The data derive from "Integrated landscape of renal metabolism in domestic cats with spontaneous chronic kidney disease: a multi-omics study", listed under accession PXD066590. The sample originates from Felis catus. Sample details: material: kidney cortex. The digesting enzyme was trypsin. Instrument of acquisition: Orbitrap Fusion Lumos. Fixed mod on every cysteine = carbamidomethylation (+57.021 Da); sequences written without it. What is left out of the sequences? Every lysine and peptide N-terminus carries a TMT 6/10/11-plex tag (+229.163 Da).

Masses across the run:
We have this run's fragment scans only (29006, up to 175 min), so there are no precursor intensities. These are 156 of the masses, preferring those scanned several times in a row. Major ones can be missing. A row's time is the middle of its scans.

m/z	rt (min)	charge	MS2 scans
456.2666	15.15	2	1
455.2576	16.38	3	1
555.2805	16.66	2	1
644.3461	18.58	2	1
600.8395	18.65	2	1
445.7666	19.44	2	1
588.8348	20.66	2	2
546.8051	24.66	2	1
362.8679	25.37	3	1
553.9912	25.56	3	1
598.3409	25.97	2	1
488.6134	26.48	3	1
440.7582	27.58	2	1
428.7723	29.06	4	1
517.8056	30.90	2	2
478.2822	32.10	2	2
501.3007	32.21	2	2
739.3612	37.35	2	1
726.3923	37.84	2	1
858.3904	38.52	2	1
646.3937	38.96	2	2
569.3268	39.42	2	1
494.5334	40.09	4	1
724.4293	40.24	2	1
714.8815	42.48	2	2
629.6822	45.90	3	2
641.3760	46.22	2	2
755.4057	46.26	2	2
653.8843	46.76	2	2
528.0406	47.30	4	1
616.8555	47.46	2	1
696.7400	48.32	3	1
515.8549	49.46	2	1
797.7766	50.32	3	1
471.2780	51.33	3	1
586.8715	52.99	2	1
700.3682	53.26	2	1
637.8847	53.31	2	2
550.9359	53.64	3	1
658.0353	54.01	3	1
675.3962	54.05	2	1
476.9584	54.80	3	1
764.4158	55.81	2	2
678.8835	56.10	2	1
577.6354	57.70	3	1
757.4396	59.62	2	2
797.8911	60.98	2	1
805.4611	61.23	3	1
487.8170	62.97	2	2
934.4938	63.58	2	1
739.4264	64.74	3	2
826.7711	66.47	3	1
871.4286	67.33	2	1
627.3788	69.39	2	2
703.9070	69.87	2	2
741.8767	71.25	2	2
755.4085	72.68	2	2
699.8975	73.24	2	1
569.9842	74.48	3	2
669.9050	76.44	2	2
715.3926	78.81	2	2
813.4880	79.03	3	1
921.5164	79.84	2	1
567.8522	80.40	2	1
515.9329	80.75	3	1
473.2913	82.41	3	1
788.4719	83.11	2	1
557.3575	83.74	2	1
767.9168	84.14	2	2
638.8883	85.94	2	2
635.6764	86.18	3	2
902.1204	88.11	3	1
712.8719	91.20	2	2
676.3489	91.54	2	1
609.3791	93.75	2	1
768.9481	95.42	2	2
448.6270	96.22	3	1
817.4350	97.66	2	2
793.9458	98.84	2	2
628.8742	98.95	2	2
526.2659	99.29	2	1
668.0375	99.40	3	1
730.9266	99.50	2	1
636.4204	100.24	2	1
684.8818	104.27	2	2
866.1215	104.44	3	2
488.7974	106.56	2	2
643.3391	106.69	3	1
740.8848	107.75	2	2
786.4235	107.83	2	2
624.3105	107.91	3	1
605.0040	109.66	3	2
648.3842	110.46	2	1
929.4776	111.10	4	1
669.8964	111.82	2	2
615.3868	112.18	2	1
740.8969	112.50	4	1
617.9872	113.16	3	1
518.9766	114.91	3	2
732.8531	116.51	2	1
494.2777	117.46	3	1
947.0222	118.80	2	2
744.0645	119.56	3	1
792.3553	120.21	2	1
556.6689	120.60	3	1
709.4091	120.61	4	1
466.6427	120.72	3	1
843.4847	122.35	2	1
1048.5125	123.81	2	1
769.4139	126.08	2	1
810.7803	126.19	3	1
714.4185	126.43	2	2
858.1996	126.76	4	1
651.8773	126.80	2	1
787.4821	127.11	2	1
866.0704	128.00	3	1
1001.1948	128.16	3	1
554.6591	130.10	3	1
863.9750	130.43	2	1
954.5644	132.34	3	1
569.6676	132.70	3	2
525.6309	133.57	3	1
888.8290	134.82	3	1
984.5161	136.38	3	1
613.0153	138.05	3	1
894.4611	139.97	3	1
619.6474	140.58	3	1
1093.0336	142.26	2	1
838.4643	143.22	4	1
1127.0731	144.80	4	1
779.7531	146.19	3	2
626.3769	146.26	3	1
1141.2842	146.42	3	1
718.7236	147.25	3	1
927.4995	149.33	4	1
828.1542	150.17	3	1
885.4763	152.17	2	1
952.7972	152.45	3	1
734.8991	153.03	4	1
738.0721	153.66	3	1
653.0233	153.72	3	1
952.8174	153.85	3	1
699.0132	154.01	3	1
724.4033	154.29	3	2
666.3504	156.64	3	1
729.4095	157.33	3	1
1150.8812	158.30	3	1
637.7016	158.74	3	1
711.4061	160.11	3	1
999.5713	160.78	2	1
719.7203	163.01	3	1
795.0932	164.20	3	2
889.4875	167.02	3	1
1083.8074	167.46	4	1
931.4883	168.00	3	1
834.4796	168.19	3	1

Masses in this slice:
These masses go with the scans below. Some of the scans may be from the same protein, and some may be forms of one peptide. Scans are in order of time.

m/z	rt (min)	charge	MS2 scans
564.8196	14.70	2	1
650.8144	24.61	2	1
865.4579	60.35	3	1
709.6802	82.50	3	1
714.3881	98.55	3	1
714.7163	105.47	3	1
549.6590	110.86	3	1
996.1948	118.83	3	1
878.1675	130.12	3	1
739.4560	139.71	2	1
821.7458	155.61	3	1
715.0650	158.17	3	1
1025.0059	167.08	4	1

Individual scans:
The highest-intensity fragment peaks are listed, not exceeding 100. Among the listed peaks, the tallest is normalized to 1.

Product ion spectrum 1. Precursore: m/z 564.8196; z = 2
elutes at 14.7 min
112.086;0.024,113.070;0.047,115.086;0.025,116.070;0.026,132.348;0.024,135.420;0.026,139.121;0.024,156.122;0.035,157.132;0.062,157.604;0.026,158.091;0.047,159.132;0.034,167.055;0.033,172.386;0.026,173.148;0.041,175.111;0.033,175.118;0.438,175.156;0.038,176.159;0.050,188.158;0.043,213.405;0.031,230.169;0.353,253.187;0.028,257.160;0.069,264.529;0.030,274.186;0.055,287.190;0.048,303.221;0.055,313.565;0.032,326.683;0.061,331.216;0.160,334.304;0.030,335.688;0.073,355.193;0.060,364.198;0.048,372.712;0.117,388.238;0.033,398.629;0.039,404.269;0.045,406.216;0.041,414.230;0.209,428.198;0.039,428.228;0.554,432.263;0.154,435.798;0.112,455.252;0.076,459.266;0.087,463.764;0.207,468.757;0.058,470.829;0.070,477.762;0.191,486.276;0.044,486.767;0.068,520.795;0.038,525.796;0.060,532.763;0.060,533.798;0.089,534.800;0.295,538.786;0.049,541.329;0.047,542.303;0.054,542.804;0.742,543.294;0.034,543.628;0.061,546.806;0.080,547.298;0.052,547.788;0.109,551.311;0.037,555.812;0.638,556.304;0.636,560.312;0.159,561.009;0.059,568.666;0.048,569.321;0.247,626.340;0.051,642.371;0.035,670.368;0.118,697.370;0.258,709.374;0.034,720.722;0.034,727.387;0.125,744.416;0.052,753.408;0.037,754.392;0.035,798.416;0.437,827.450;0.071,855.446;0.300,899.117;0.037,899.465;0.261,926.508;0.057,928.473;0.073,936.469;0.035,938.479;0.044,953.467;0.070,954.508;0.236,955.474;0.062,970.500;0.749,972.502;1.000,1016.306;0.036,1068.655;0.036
Fragment annotation: 175.12 -> y1 +R, 274.19 -> y2 +V, 459.27 -> y4 +GQ, 560.31 -> y5 +T, 697.37 -> y6 +H, 798.42 -> y7 +T, 331.22 -> b1 +T, 432.26 -> b2 +T, 569.32 -> b3 +H, 670.37 -> b4 +T, 335.69 -> b4 2+, 727.39 -> b5 +G, 364.20 -> b5 2+, 855.45 -> b6 +Q, 428.23 -> b6 2+, 954.51 -> b7 +V, 477.76 -> b7 2+, 158.09 -> y1-NH3, 257.16 -> y2-NH3, 542.30 -> y5-H2O, 551.31 -> b3-H2O, 326.68 -> b4-H2O 2+, 709.37 -> b5-H2O, 355.19 -> b5-H2O 2+, 468.76 -> b7-H2O 2+, 303.22 -> a1, 404.27 -> a2, 541.33 -> a3, 642.37 -> a4, 827.45 -> a6, 555.81 -> precursor-H2O 2+, 556.30 -> precursor-NH3 2+, 112.09 -> imm. R-NH3, 230.17 -> whole tag
Ranked matches:
* TTHTGQVR - 99%

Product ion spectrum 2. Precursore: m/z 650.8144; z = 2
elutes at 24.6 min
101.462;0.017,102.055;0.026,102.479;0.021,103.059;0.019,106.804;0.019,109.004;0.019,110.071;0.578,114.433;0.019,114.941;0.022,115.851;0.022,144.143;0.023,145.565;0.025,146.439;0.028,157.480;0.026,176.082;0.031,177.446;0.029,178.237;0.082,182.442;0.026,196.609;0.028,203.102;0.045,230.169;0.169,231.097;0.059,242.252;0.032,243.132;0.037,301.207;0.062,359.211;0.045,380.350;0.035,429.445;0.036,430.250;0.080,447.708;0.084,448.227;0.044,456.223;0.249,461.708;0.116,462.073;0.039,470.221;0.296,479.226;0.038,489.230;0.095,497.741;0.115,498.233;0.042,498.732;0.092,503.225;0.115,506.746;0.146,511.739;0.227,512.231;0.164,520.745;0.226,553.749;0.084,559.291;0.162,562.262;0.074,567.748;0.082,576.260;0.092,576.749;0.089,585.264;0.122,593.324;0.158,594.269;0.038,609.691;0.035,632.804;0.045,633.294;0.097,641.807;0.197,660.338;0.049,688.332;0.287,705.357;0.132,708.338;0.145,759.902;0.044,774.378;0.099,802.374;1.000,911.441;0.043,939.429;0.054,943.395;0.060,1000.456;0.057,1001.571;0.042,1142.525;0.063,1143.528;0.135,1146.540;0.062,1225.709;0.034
Fragment annotation: 359.21 -> b1 +E, 430.25 -> b2 +A, 559.29 -> b3 +E, 688.33 -> b4 +E, 802.37 -> b5 +N, 939.43 -> b6 +H, 470.22 -> b6 2+, 520.75 -> b7 2+ +T, 585.26 -> b8 2+ +E, 243.13 -> y2-H2O, 461.71 -> b6-NH3 2+, 511.74 -> b7-H2O 2+, 512.23 -> b7-NH3 2+, 576.26 -> b8-H2O 2+, 576.75 -> b8-NH3 2+, 660.34 -> a4, 774.38 -> a5, 911.44 -> a6, 641.81 -> precursor-H2O 2+, 203.10 -> internal-TE-CO, 231.10 -> internal-TE, 102.06 -> imm. E, 110.07 -> imm. H, 230.17 -> whole tag
Ranked matches:
* EAEENHTEL - 99%

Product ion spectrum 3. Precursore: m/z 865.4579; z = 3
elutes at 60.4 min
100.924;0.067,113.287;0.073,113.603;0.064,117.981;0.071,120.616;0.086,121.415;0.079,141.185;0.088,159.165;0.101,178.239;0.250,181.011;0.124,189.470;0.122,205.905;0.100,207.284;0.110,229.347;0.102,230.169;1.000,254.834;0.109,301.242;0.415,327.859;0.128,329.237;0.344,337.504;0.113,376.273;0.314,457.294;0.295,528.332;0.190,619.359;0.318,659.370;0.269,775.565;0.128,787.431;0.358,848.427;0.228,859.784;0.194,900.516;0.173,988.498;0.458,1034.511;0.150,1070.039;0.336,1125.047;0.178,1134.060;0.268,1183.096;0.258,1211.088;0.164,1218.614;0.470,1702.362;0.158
Fragment annotation: 376.27 -> y1 +K, 619.36 -> y3 +NE, 329.24 -> b1 +V, 457.29 -> b2 +Q, 528.33 -> b3 +A, 659.37 -> b4 +M, 787.43 -> b5 +Q, 900.52 -> b6 +I, 988.50 -> b13 2+, 1125.05 -> y15-NH3 2+, 301.24 -> a1, 859.78 -> precursor-NH3 3+, 230.17 -> whole tag
Ranked matches:
* VQAMQISEKEEEDNEK - 99%

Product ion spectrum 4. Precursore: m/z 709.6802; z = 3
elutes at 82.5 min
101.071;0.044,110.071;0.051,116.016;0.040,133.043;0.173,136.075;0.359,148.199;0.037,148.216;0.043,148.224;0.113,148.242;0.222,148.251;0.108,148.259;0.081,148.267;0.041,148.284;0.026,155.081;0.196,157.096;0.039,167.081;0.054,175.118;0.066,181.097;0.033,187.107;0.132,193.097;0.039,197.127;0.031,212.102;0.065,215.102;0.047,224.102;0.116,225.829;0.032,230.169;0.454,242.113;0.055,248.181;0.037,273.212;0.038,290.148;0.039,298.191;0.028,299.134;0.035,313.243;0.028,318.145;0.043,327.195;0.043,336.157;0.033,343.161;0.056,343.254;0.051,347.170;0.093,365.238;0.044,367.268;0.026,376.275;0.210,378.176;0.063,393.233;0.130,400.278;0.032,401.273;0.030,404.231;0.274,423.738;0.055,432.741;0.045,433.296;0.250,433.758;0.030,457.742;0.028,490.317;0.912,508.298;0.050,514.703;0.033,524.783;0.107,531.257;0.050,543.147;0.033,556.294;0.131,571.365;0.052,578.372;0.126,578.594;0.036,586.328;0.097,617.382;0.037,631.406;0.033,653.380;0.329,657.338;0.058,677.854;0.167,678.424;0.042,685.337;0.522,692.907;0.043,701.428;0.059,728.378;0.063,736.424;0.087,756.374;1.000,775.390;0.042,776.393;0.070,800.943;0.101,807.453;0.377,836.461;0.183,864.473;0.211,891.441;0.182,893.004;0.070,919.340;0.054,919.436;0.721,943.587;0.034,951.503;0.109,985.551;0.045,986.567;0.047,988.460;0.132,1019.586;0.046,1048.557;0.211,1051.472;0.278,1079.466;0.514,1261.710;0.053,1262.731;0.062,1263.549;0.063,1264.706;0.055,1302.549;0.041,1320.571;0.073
Fragment annotation: 376.28 -> y1 +K, 433.30 -> y2 +G, 490.32 -> y3 +G, 653.38 -> y4 +Y, 327.20 -> y4 2+, 807.45 -> y6 +PG, 404.23 -> y6 2+, 864.47 -> y7 +G, 432.74 -> y7 2+, 951.50 -> y8 +S, 1048.56 -> y9 +P, 524.78 -> y9 2+, 393.23 -> b1 +Y, 556.29 -> b2 +Y, 685.34 -> b3 +E, 756.37 -> b4 +A, 919.44 -> b5 +Y, 1079.47 -> b6 +C, 1263.55 -> b8 +PS, 1320.57 -> b9 +G, 365.24 -> a1, 657.34 -> a3, 728.38 -> a4, 891.44 -> a5, 1051.47 -> a6, 155.08 -> internal-GP, 212.10 -> internal-GPG, 224.10 -> internal-PSG-H2O, 242.11 -> internal-PSG, 299.13 -> internal-SGPG, 318.15 -> internal-PGY, 133.04 -> imm. C(cam), 136.08 -> imm. Y, 230.17 -> whole tag
Ranked matches:
* YYEAYCPSGPGYGGK - 99%

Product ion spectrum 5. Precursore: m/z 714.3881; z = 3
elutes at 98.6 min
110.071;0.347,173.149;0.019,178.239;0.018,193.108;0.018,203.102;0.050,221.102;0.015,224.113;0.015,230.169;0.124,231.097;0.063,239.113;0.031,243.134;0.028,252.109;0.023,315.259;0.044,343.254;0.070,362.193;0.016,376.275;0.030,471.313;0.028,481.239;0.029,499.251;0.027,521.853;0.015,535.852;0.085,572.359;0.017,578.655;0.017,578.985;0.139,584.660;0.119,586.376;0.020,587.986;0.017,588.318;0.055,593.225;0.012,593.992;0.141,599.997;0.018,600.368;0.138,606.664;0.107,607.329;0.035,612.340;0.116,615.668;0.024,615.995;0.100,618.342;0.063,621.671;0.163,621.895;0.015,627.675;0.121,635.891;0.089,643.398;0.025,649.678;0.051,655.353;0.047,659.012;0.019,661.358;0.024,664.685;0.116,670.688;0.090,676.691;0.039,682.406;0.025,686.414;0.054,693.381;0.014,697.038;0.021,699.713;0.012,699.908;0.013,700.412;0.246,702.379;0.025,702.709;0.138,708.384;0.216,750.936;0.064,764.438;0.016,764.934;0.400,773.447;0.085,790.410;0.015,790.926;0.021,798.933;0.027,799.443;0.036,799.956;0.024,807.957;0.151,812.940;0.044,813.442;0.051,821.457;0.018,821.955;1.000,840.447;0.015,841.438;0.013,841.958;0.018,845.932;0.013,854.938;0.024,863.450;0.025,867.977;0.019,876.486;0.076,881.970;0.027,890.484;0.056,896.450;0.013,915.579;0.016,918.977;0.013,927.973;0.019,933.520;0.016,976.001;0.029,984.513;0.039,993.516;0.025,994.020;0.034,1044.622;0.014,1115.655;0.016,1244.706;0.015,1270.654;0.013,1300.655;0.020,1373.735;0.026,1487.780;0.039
Fragment annotation: 362.19 -> y3 +TEL, 499.25 -> y4 +H, 343.25 -> b1 +I, 471.31 -> b2 +Q, 535.85 -> b5 2+ +ELK, 600.37 -> b6 2+ +E, 635.89 -> b7 2+ +A, 700.41 -> b8 2+ +E, 764.93 -> b9 2+ +E, 821.96 -> b10 2+ +N, 890.48 -> b11 2+ +H, 243.13 -> y2-H2O, 481.24 -> y4-H2O, 813.44 -> b10-NH3 2+, 881.97 -> b11-NH3 2+, 315.26 -> a1, 572.36 -> a3, 708.38 -> precursor-H2O 3+, 203.10 -> internal-TE-CO, 221.10 -> internal-HT-H2O, 224.11 -> internal-NH-CO, 231.10 -> internal-TE, 239.11 -> internal-HT, 252.11 -> internal-NH, 110.07 -> imm. H, 230.17 -> whole tag
Ranked matches:
* IQELKEAEENHTEL - 99%

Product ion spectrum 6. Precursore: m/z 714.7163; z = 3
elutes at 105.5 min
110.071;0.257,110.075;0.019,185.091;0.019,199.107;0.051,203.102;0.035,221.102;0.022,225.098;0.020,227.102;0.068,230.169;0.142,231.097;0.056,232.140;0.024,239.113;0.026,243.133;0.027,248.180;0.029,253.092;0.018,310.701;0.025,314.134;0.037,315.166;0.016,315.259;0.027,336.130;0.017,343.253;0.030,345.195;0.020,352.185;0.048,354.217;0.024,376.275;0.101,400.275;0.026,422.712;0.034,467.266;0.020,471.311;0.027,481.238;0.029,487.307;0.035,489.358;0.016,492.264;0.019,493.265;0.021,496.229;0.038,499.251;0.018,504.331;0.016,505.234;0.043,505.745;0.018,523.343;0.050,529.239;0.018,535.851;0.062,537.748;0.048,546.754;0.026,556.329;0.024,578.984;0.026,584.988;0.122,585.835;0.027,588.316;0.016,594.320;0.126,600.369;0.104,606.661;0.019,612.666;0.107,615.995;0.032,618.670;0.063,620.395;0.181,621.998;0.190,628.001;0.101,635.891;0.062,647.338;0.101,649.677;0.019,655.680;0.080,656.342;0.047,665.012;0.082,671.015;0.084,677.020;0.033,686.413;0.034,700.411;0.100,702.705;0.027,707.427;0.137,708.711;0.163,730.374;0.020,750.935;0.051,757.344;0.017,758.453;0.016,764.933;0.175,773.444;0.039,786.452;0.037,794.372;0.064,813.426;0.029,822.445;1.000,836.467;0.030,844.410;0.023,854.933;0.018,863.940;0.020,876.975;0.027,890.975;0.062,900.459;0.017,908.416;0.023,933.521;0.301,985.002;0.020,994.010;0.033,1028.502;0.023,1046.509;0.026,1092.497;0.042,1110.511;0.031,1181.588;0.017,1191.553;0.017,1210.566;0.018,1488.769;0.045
Compared with scan 5, the neutral mass is about 0.98 Da heavier. Recurring here: scan 5's b1, b2, b5 2+, b6 2+, b7 2+, b8 2+, b9 2+ and y4. Moved by the same mass, divided by the ion's charge: that scan's b10 2+ to 822.45, b11 2+ to 890.98.
Fragment annotation: 499.25 -> y4, 343.25 -> b1 +I, 471.31 -> b2 +Q, 535.85 -> b5 2+ +ELK, 600.37 -> b6 2+ +E, 635.89 -> b7 2+ +A, 700.41 -> b8 2+ +E, 764.93 -> b9 2+ +E, 822.45 -> b10 2+ +N[Deamidated], 890.98 -> b11 2+ +H, 243.13 -> y2-H2O, 481.24 -> y4-H2O, 315.26 -> a1, 708.71 -> precursor-H2O 3+, 110.07 -> imm. H, 230.17 -> whole tag
Ranked matches:
* IQELKEAEEN[Deamidated]HTEL - 99%

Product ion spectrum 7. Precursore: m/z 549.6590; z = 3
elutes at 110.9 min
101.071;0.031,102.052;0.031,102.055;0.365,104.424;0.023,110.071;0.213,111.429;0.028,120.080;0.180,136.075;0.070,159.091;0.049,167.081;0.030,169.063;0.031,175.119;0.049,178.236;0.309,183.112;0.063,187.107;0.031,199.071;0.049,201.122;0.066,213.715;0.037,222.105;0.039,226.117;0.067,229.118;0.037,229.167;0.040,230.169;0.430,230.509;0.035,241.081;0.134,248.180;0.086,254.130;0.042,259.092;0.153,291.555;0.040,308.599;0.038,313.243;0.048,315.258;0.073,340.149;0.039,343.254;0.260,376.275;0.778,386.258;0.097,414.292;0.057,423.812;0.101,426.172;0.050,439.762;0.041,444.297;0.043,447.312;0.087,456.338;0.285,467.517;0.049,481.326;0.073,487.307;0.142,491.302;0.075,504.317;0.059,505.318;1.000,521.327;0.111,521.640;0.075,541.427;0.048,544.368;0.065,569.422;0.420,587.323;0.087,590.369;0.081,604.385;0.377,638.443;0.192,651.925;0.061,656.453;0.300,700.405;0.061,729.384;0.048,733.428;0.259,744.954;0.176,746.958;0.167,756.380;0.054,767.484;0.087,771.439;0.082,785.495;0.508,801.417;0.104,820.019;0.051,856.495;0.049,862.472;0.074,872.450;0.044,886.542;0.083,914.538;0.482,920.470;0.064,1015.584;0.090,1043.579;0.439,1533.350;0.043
Fragment annotation: 376.28 -> y1 +K, 505.32 -> y2 +E, 604.39 -> y3 +V, 733.43 -> y4 +E, 862.47 -> y5 +E, 343.25 -> b1 +I, 456.34 -> b2 +L, 569.42 -> b3 +L, 656.45 -> b4 +S, 785.50 -> b5 +E, 914.54 -> b6 +E, 1043.58 -> b7 +E, 487.31 -> y2-H2O, 638.44 -> b4-H2O, 767.48 -> b5-H2O, 315.26 -> a1, 541.43 -> a3, 886.54 -> a6, 1015.58 -> a7, 183.11 -> internal-LS-H2O, 201.12 -> internal-LS, 229.12 -> internal-EV, 241.08 -> internal-EE-H2O, 259.09 -> internal-EE, 102.06 -> imm. E, 230.17 -> whole tag
Ranked matches:
* ILLSEEEVEK - 99%

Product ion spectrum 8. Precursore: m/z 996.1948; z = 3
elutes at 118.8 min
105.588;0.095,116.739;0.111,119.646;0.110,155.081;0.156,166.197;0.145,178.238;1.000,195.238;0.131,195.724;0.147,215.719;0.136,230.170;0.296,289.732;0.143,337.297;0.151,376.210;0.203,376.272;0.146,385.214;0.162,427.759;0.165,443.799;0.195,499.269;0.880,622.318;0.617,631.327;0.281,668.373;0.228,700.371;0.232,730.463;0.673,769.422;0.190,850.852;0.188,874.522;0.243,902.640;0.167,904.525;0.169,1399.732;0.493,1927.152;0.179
Fragment annotation: 376.27 -> y1 +K, 730.46 -> y5, 874.52 -> y7 +GS, 1399.73 -> y13, 700.37 -> y13 2+, 668.37 -> b4, 769.42 -> b5 +T, 385.21 -> b5 2+, 499.27 -> b7 2+ +LD, 631.33 -> b9 2+ +YT, 376.21 -> b5-H2O 2+, 622.32 -> b9-H2O 2+, 155.08 -> internal-PG, 230.17 -> whole tag
Ranked matches:
* AHMVTLDYTVQVPGAGQDGSPGLSK - 90%

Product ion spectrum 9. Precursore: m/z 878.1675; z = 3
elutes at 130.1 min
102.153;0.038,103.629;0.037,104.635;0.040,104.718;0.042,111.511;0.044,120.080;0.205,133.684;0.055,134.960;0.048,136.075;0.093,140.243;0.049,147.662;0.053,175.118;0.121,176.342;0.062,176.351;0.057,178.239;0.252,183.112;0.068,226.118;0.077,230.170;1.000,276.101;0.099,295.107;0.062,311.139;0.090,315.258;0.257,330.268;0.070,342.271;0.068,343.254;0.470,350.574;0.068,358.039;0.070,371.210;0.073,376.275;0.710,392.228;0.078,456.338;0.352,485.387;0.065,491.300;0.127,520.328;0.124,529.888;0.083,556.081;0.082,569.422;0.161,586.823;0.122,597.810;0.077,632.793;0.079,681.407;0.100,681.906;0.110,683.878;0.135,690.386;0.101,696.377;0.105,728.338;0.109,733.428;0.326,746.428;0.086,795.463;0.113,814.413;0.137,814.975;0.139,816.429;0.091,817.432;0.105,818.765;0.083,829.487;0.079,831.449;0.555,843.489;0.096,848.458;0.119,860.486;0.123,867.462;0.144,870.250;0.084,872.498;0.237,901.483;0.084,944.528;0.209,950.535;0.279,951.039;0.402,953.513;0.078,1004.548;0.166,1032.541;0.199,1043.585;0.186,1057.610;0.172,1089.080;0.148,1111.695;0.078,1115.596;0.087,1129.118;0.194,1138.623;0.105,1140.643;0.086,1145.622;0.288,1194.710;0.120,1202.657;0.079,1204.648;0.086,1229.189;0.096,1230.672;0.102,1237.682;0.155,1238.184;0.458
Compared with scan 7, this peptide measures about 985.53 Da heavier. The peaks in common include scan 7's b1, b2, b3, b7 and y1.
Fragment annotation: 376.28 -> y1 +K, 491.30 -> y2 +D, 733.43 -> y4 +IE, 848.46 -> y5 +D, 1004.55 -> y7 +GV, 681.41 -> y8 2+ +K, 795.46 -> y10 2+ +VE, 1032.54 -> y14 2+, 1089.08 -> y15 2+ +L, 1145.62 -> y16 2+ +L, 343.25 -> b1 +I, 456.34 -> b2 +L, 569.42 -> b3 +L, 1043.59 -> b7, 814.98 -> b10 2+ +VEK, 843.49 -> b11 2+ +G, 950.54 -> b13 2+ +VD, 1129.12 -> b16 2+ +IED, 315.26 -> a1, 872.50 -> precursor-NH3 3+, 230.17 -> whole tag, 681.91 -> y8 2+ M+1, 951.04 -> b13 2+ M+1
Ranked matches:
* ILLSEEEVEKGVDIEDK - 99%

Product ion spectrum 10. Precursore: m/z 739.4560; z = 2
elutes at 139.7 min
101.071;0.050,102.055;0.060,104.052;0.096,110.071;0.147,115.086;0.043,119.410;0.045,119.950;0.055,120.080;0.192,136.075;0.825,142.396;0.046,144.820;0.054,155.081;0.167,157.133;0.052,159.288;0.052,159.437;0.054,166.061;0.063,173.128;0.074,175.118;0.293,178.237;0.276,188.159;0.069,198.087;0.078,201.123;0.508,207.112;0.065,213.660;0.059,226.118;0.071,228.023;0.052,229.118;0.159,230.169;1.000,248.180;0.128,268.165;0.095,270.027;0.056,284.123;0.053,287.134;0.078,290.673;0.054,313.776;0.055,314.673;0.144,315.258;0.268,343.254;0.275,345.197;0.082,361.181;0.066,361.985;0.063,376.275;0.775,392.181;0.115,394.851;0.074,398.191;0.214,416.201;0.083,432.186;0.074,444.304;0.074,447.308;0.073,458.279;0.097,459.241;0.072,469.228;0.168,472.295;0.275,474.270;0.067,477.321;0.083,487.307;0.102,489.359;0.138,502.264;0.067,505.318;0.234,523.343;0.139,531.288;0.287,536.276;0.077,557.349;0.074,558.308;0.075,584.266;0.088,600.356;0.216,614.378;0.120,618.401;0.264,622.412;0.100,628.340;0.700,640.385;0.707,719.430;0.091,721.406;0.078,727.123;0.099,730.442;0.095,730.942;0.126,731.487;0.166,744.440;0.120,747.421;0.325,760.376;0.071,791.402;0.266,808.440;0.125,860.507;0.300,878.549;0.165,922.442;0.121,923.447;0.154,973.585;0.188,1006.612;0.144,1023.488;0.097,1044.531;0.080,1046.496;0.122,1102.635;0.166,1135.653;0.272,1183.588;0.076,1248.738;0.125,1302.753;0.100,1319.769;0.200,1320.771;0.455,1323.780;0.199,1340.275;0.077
Fragment annotation: 376.28 -> y1 +K, 505.32 -> y2 +E, 618.40 -> y3 +L, 731.49 -> y4 +L, 878.55 -> y5 +F, 1006.61 -> y6 +Q, 1135.65 -> y7 +E, 343.25 -> b1 +I, 472.30 -> b2 +E, 600.36 -> b3 +Q, 747.42 -> b4 +F, 860.51 -> b5 +L, 973.59 -> b6 +L, 1102.64 -> b7 +E, 487.31 -> y2-H2O, 315.26 -> a1, 444.30 -> a2, 719.43 -> a4, 730.44 -> precursor-H2O 2+, 730.94 -> precursor-NH3 2+, 101.07 -> imm. Q, 102.06 -> imm. E, 120.08 -> imm. F, 230.17 -> whole tag
Ranked matches:
* IEQFLLEK - 99%

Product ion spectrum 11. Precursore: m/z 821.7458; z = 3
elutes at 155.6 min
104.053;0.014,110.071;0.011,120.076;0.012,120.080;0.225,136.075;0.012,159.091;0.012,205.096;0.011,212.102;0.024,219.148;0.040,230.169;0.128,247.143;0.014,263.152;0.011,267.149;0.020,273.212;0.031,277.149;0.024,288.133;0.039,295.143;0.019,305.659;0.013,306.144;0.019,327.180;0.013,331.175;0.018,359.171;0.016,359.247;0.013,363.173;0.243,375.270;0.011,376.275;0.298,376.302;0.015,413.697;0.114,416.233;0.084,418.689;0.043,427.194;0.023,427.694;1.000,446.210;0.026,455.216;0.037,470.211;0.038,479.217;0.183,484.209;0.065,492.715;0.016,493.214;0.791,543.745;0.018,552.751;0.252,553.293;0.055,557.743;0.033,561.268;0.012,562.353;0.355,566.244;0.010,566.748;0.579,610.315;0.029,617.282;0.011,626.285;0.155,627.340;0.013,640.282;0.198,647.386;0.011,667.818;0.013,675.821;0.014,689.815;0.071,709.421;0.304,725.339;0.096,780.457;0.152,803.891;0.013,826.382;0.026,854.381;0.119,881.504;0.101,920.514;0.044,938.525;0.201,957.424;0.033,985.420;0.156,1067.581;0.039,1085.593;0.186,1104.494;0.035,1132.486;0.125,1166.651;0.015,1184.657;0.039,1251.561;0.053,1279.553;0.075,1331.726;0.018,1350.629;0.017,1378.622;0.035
Fragment annotation: 376.28 -> y1 +K, 562.35 -> y2 +W, 709.42 -> y3 +F, 780.46 -> y4 +A, 881.50 -> y5 +T, 938.53 -> y6 +G, 1085.59 -> y7 +F, 1184.66 -> y8 +V, 1331.73 -> y9 +F, 416.23 -> b2 +AD, 553.29 -> b3 +H, 277.15 -> b3 2+, 610.32 -> b4 +G, 305.66 -> b4 2+, 725.34 -> b5 +D, 363.17 -> b5 2+, 854.38 -> b6 +E, 427.69 -> b6 2+, 985.42 -> b7 +M, 493.21 -> b7 2+, 1132.49 -> b8 +F, 566.75 -> b8 2+, 1279.55 -> b9 +F, 640.28 -> b9 2+, 1378.62 -> b10 +V, 689.82 -> b10 2+, 359.25 -> y1-NH3, 920.51 -> y6-H2O, 1067.58 -> y7-H2O, 1166.65 -> y8-H2O, 418.69 -> b6-H2O 2+, 484.21 -> b7-H2O 2+, 557.74 -> b8-H2O 2+, 273.21 -> a1, 826.38 -> a6, 957.42 -> a7, 1104.49 -> a8, 1251.56 -> a9, 1350.63 -> a10, 205.10 -> internal-FG, 219.15 -> internal-FV-CO, 247.14 -> internal-FV, 267.15 -> internal-FF-CO, 288.13 -> internal-FGT-H2O, 295.14 -> internal-FF, 306.14 -> internal-FGT, 104.05 -> imm. M, 110.07 -> imm. H, 120.08 -> imm. F, 159.09 -> imm. W, 230.17 -> whole tag
Ranked matches:
* ADHGDEMFFVFGTAFWK - 99%

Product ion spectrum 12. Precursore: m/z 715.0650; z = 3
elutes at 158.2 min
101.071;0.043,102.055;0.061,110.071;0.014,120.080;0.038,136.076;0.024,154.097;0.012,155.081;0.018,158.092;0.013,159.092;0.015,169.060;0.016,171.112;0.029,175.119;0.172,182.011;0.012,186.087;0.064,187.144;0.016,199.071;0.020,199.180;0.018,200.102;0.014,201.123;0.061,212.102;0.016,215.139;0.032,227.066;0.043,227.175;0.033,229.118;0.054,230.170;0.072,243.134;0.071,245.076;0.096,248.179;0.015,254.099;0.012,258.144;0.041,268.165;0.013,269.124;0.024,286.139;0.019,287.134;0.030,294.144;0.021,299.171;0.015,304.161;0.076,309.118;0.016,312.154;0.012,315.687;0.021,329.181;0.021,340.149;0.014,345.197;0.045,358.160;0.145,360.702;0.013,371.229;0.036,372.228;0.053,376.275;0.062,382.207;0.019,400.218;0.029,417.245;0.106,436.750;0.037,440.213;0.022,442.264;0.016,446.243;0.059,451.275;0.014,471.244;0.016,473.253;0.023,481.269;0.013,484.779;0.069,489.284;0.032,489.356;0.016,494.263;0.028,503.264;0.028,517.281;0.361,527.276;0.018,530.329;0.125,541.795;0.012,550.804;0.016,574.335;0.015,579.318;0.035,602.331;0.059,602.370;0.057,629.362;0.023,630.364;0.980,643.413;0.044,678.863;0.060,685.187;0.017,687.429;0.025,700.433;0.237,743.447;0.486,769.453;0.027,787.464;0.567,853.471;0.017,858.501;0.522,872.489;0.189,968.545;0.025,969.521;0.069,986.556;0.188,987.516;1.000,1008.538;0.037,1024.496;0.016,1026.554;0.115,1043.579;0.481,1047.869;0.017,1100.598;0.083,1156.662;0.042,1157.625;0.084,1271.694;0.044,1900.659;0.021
Fragment annotation: 175.12 -> y1 +R, 304.16 -> y2 +E, 417.25 -> y3 +L, 530.33 -> y4 +L, 643.41 -> y5 +L, 700.43 -> y6 +G, 787.46 -> y7 +S, 858.50 -> y8 +A, 986.56 -> y9 +Q, 1043.58 -> y10 +G, 1156.66 -> y11 +L, 1271.69 -> y12 +D, 345.20 -> b1 +D, 446.24 -> b2 +T, 517.28 -> b3 +A, 630.36 -> b4 +L, 743.45 -> b5 +L, 872.49 -> b6 +E, 987.52 -> b7 +D, 1100.60 -> b8 +L, 1157.63 -> b9 +G, 158.09 -> y1-NH3, 287.13 -> y2-NH3, 400.22 -> y3-NH3, 769.45 -> y7-H2O, 968.55 -> y9-H2O, 484.78 -> y9-H2O 2+, 1026.55 -> y10-NH3, 489.28 -> a3, 602.37 -> a4, 171.11 -> internal-LG, 186.09 -> internal-GQ, 199.18 -> internal-LL-CO, 200.10 -> internal-QA, 201.12 -> internal-DL-CO, 215.14 -> internal-LE-CO, 227.07 -> internal-ED-H2O, 227.18 -> internal-LL, 229.12 -> internal-DL, 243.13 -> internal-LE, 245.08 -> internal-ED, 258.14 -> internal-SGL, 286.14 -> internal-DLG, 299.17 -> internal-LGQ, 329.18 -> internal-ASGL, 340.15 -> internal-LED-H2O, 358.16 -> internal-LED, 371.23 -> internal-SGLL, 471.24 -> internal-LLED, 101.07 -> imm. Q, 102.06 -> imm. E, 230.17 -> whole tag
Ranked matches:
* DTALLEDLGQASGLLLER - 99%

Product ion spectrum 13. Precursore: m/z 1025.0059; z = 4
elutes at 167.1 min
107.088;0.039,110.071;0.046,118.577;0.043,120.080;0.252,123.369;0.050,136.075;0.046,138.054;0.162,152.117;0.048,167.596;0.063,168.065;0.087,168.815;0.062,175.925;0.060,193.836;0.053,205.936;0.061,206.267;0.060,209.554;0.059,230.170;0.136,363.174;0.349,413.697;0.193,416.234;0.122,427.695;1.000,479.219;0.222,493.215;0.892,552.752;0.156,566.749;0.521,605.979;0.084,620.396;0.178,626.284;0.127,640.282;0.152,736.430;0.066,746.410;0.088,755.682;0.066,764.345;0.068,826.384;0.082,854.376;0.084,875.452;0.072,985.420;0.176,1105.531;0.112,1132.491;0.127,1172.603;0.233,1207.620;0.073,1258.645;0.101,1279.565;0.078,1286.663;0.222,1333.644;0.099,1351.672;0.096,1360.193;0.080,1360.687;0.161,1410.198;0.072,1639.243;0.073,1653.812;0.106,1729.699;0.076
Compared with scan 11, this peptide measures about 1633.78 Da heavier. Shared peaks include scan 11's b6, b6 2+, b7, b7 2+, b8, b8 2+, b9 and b9 2+.
Fragment annotation: 746.41 -> y6, 875.45 -> y7 +E, 1105.53 -> y9 +TE, 1333.64 -> y11 +EV, 1207.62 -> y18 2+, 1286.66 -> y20 2+ +GT, 1360.19 -> y21 2+ +F, 416.23 -> b2 +AD, 363.17 -> b5 2+ +HGD, 854.38 -> b6 +E, 427.70 -> b6 2+, 985.42 -> b7 +M, 493.22 -> b7 2+, 1132.49 -> b8 +F, 566.75 -> b8 2+, 1279.57 -> b9 +F, 640.28 -> b9 2+, 1351.67 -> y21-NH3 2+, 826.38 -> a6, 110.07 -> imm. H, 120.08 -> imm. F, 136.08 -> imm. Y, 230.17 -> whole tag, 1360.69 -> y21 2+ M+1
Ranked matches:
* ADHGDEMFFVFGTAFWKGYVEVTEEEELLSR - 90%

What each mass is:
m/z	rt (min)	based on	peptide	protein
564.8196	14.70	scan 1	TTHTGQVR	CES2
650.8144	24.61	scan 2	EAEENHTEL	CES2
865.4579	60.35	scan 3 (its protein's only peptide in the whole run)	VQAMQISEKEEEDNEK	CDV3 (rests on one peptide)
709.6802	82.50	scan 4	YYEAYCPSGPGYGGK	LPP
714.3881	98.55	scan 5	IQELKEAEENHTEL	CES2
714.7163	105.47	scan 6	IQELKEAEEN[Deamidated]HTEL	CES2
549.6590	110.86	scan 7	ILLSEEEVEK	PPCS
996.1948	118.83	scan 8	AHMVTLDYTVQVPGAGQDGSPGLSK	GNMT
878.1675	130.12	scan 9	ILLSEEEVEKGVDIEDK	PPCS
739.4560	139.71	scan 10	IEQFLLEK	MYO7B
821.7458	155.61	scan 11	ADHGDEMFFVFGTAFWK	CES2
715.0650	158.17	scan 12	DTALLEDLGQASGLLLER	METTL26
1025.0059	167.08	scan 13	ADHGDEMFFVFGTAFWKGYVEVTEEEELLSR	CES2

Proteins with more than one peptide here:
- Scans 1, 2, 5, 6, 11 and 13: 5 peptides of Carboxylic ester hydrolase (CES2, A0ABI7W7D5). These scans cover residues 54-61, 472-502 and 563-576 of its 611 residues.
- Scans 7 and 9: 2 peptides of DNA/pantothenate metabolism flavoprotein C-terminal domain-containing protein (PPCS, A0ABI8ABK9). These scans cover residues 353-369 of its 386 residues.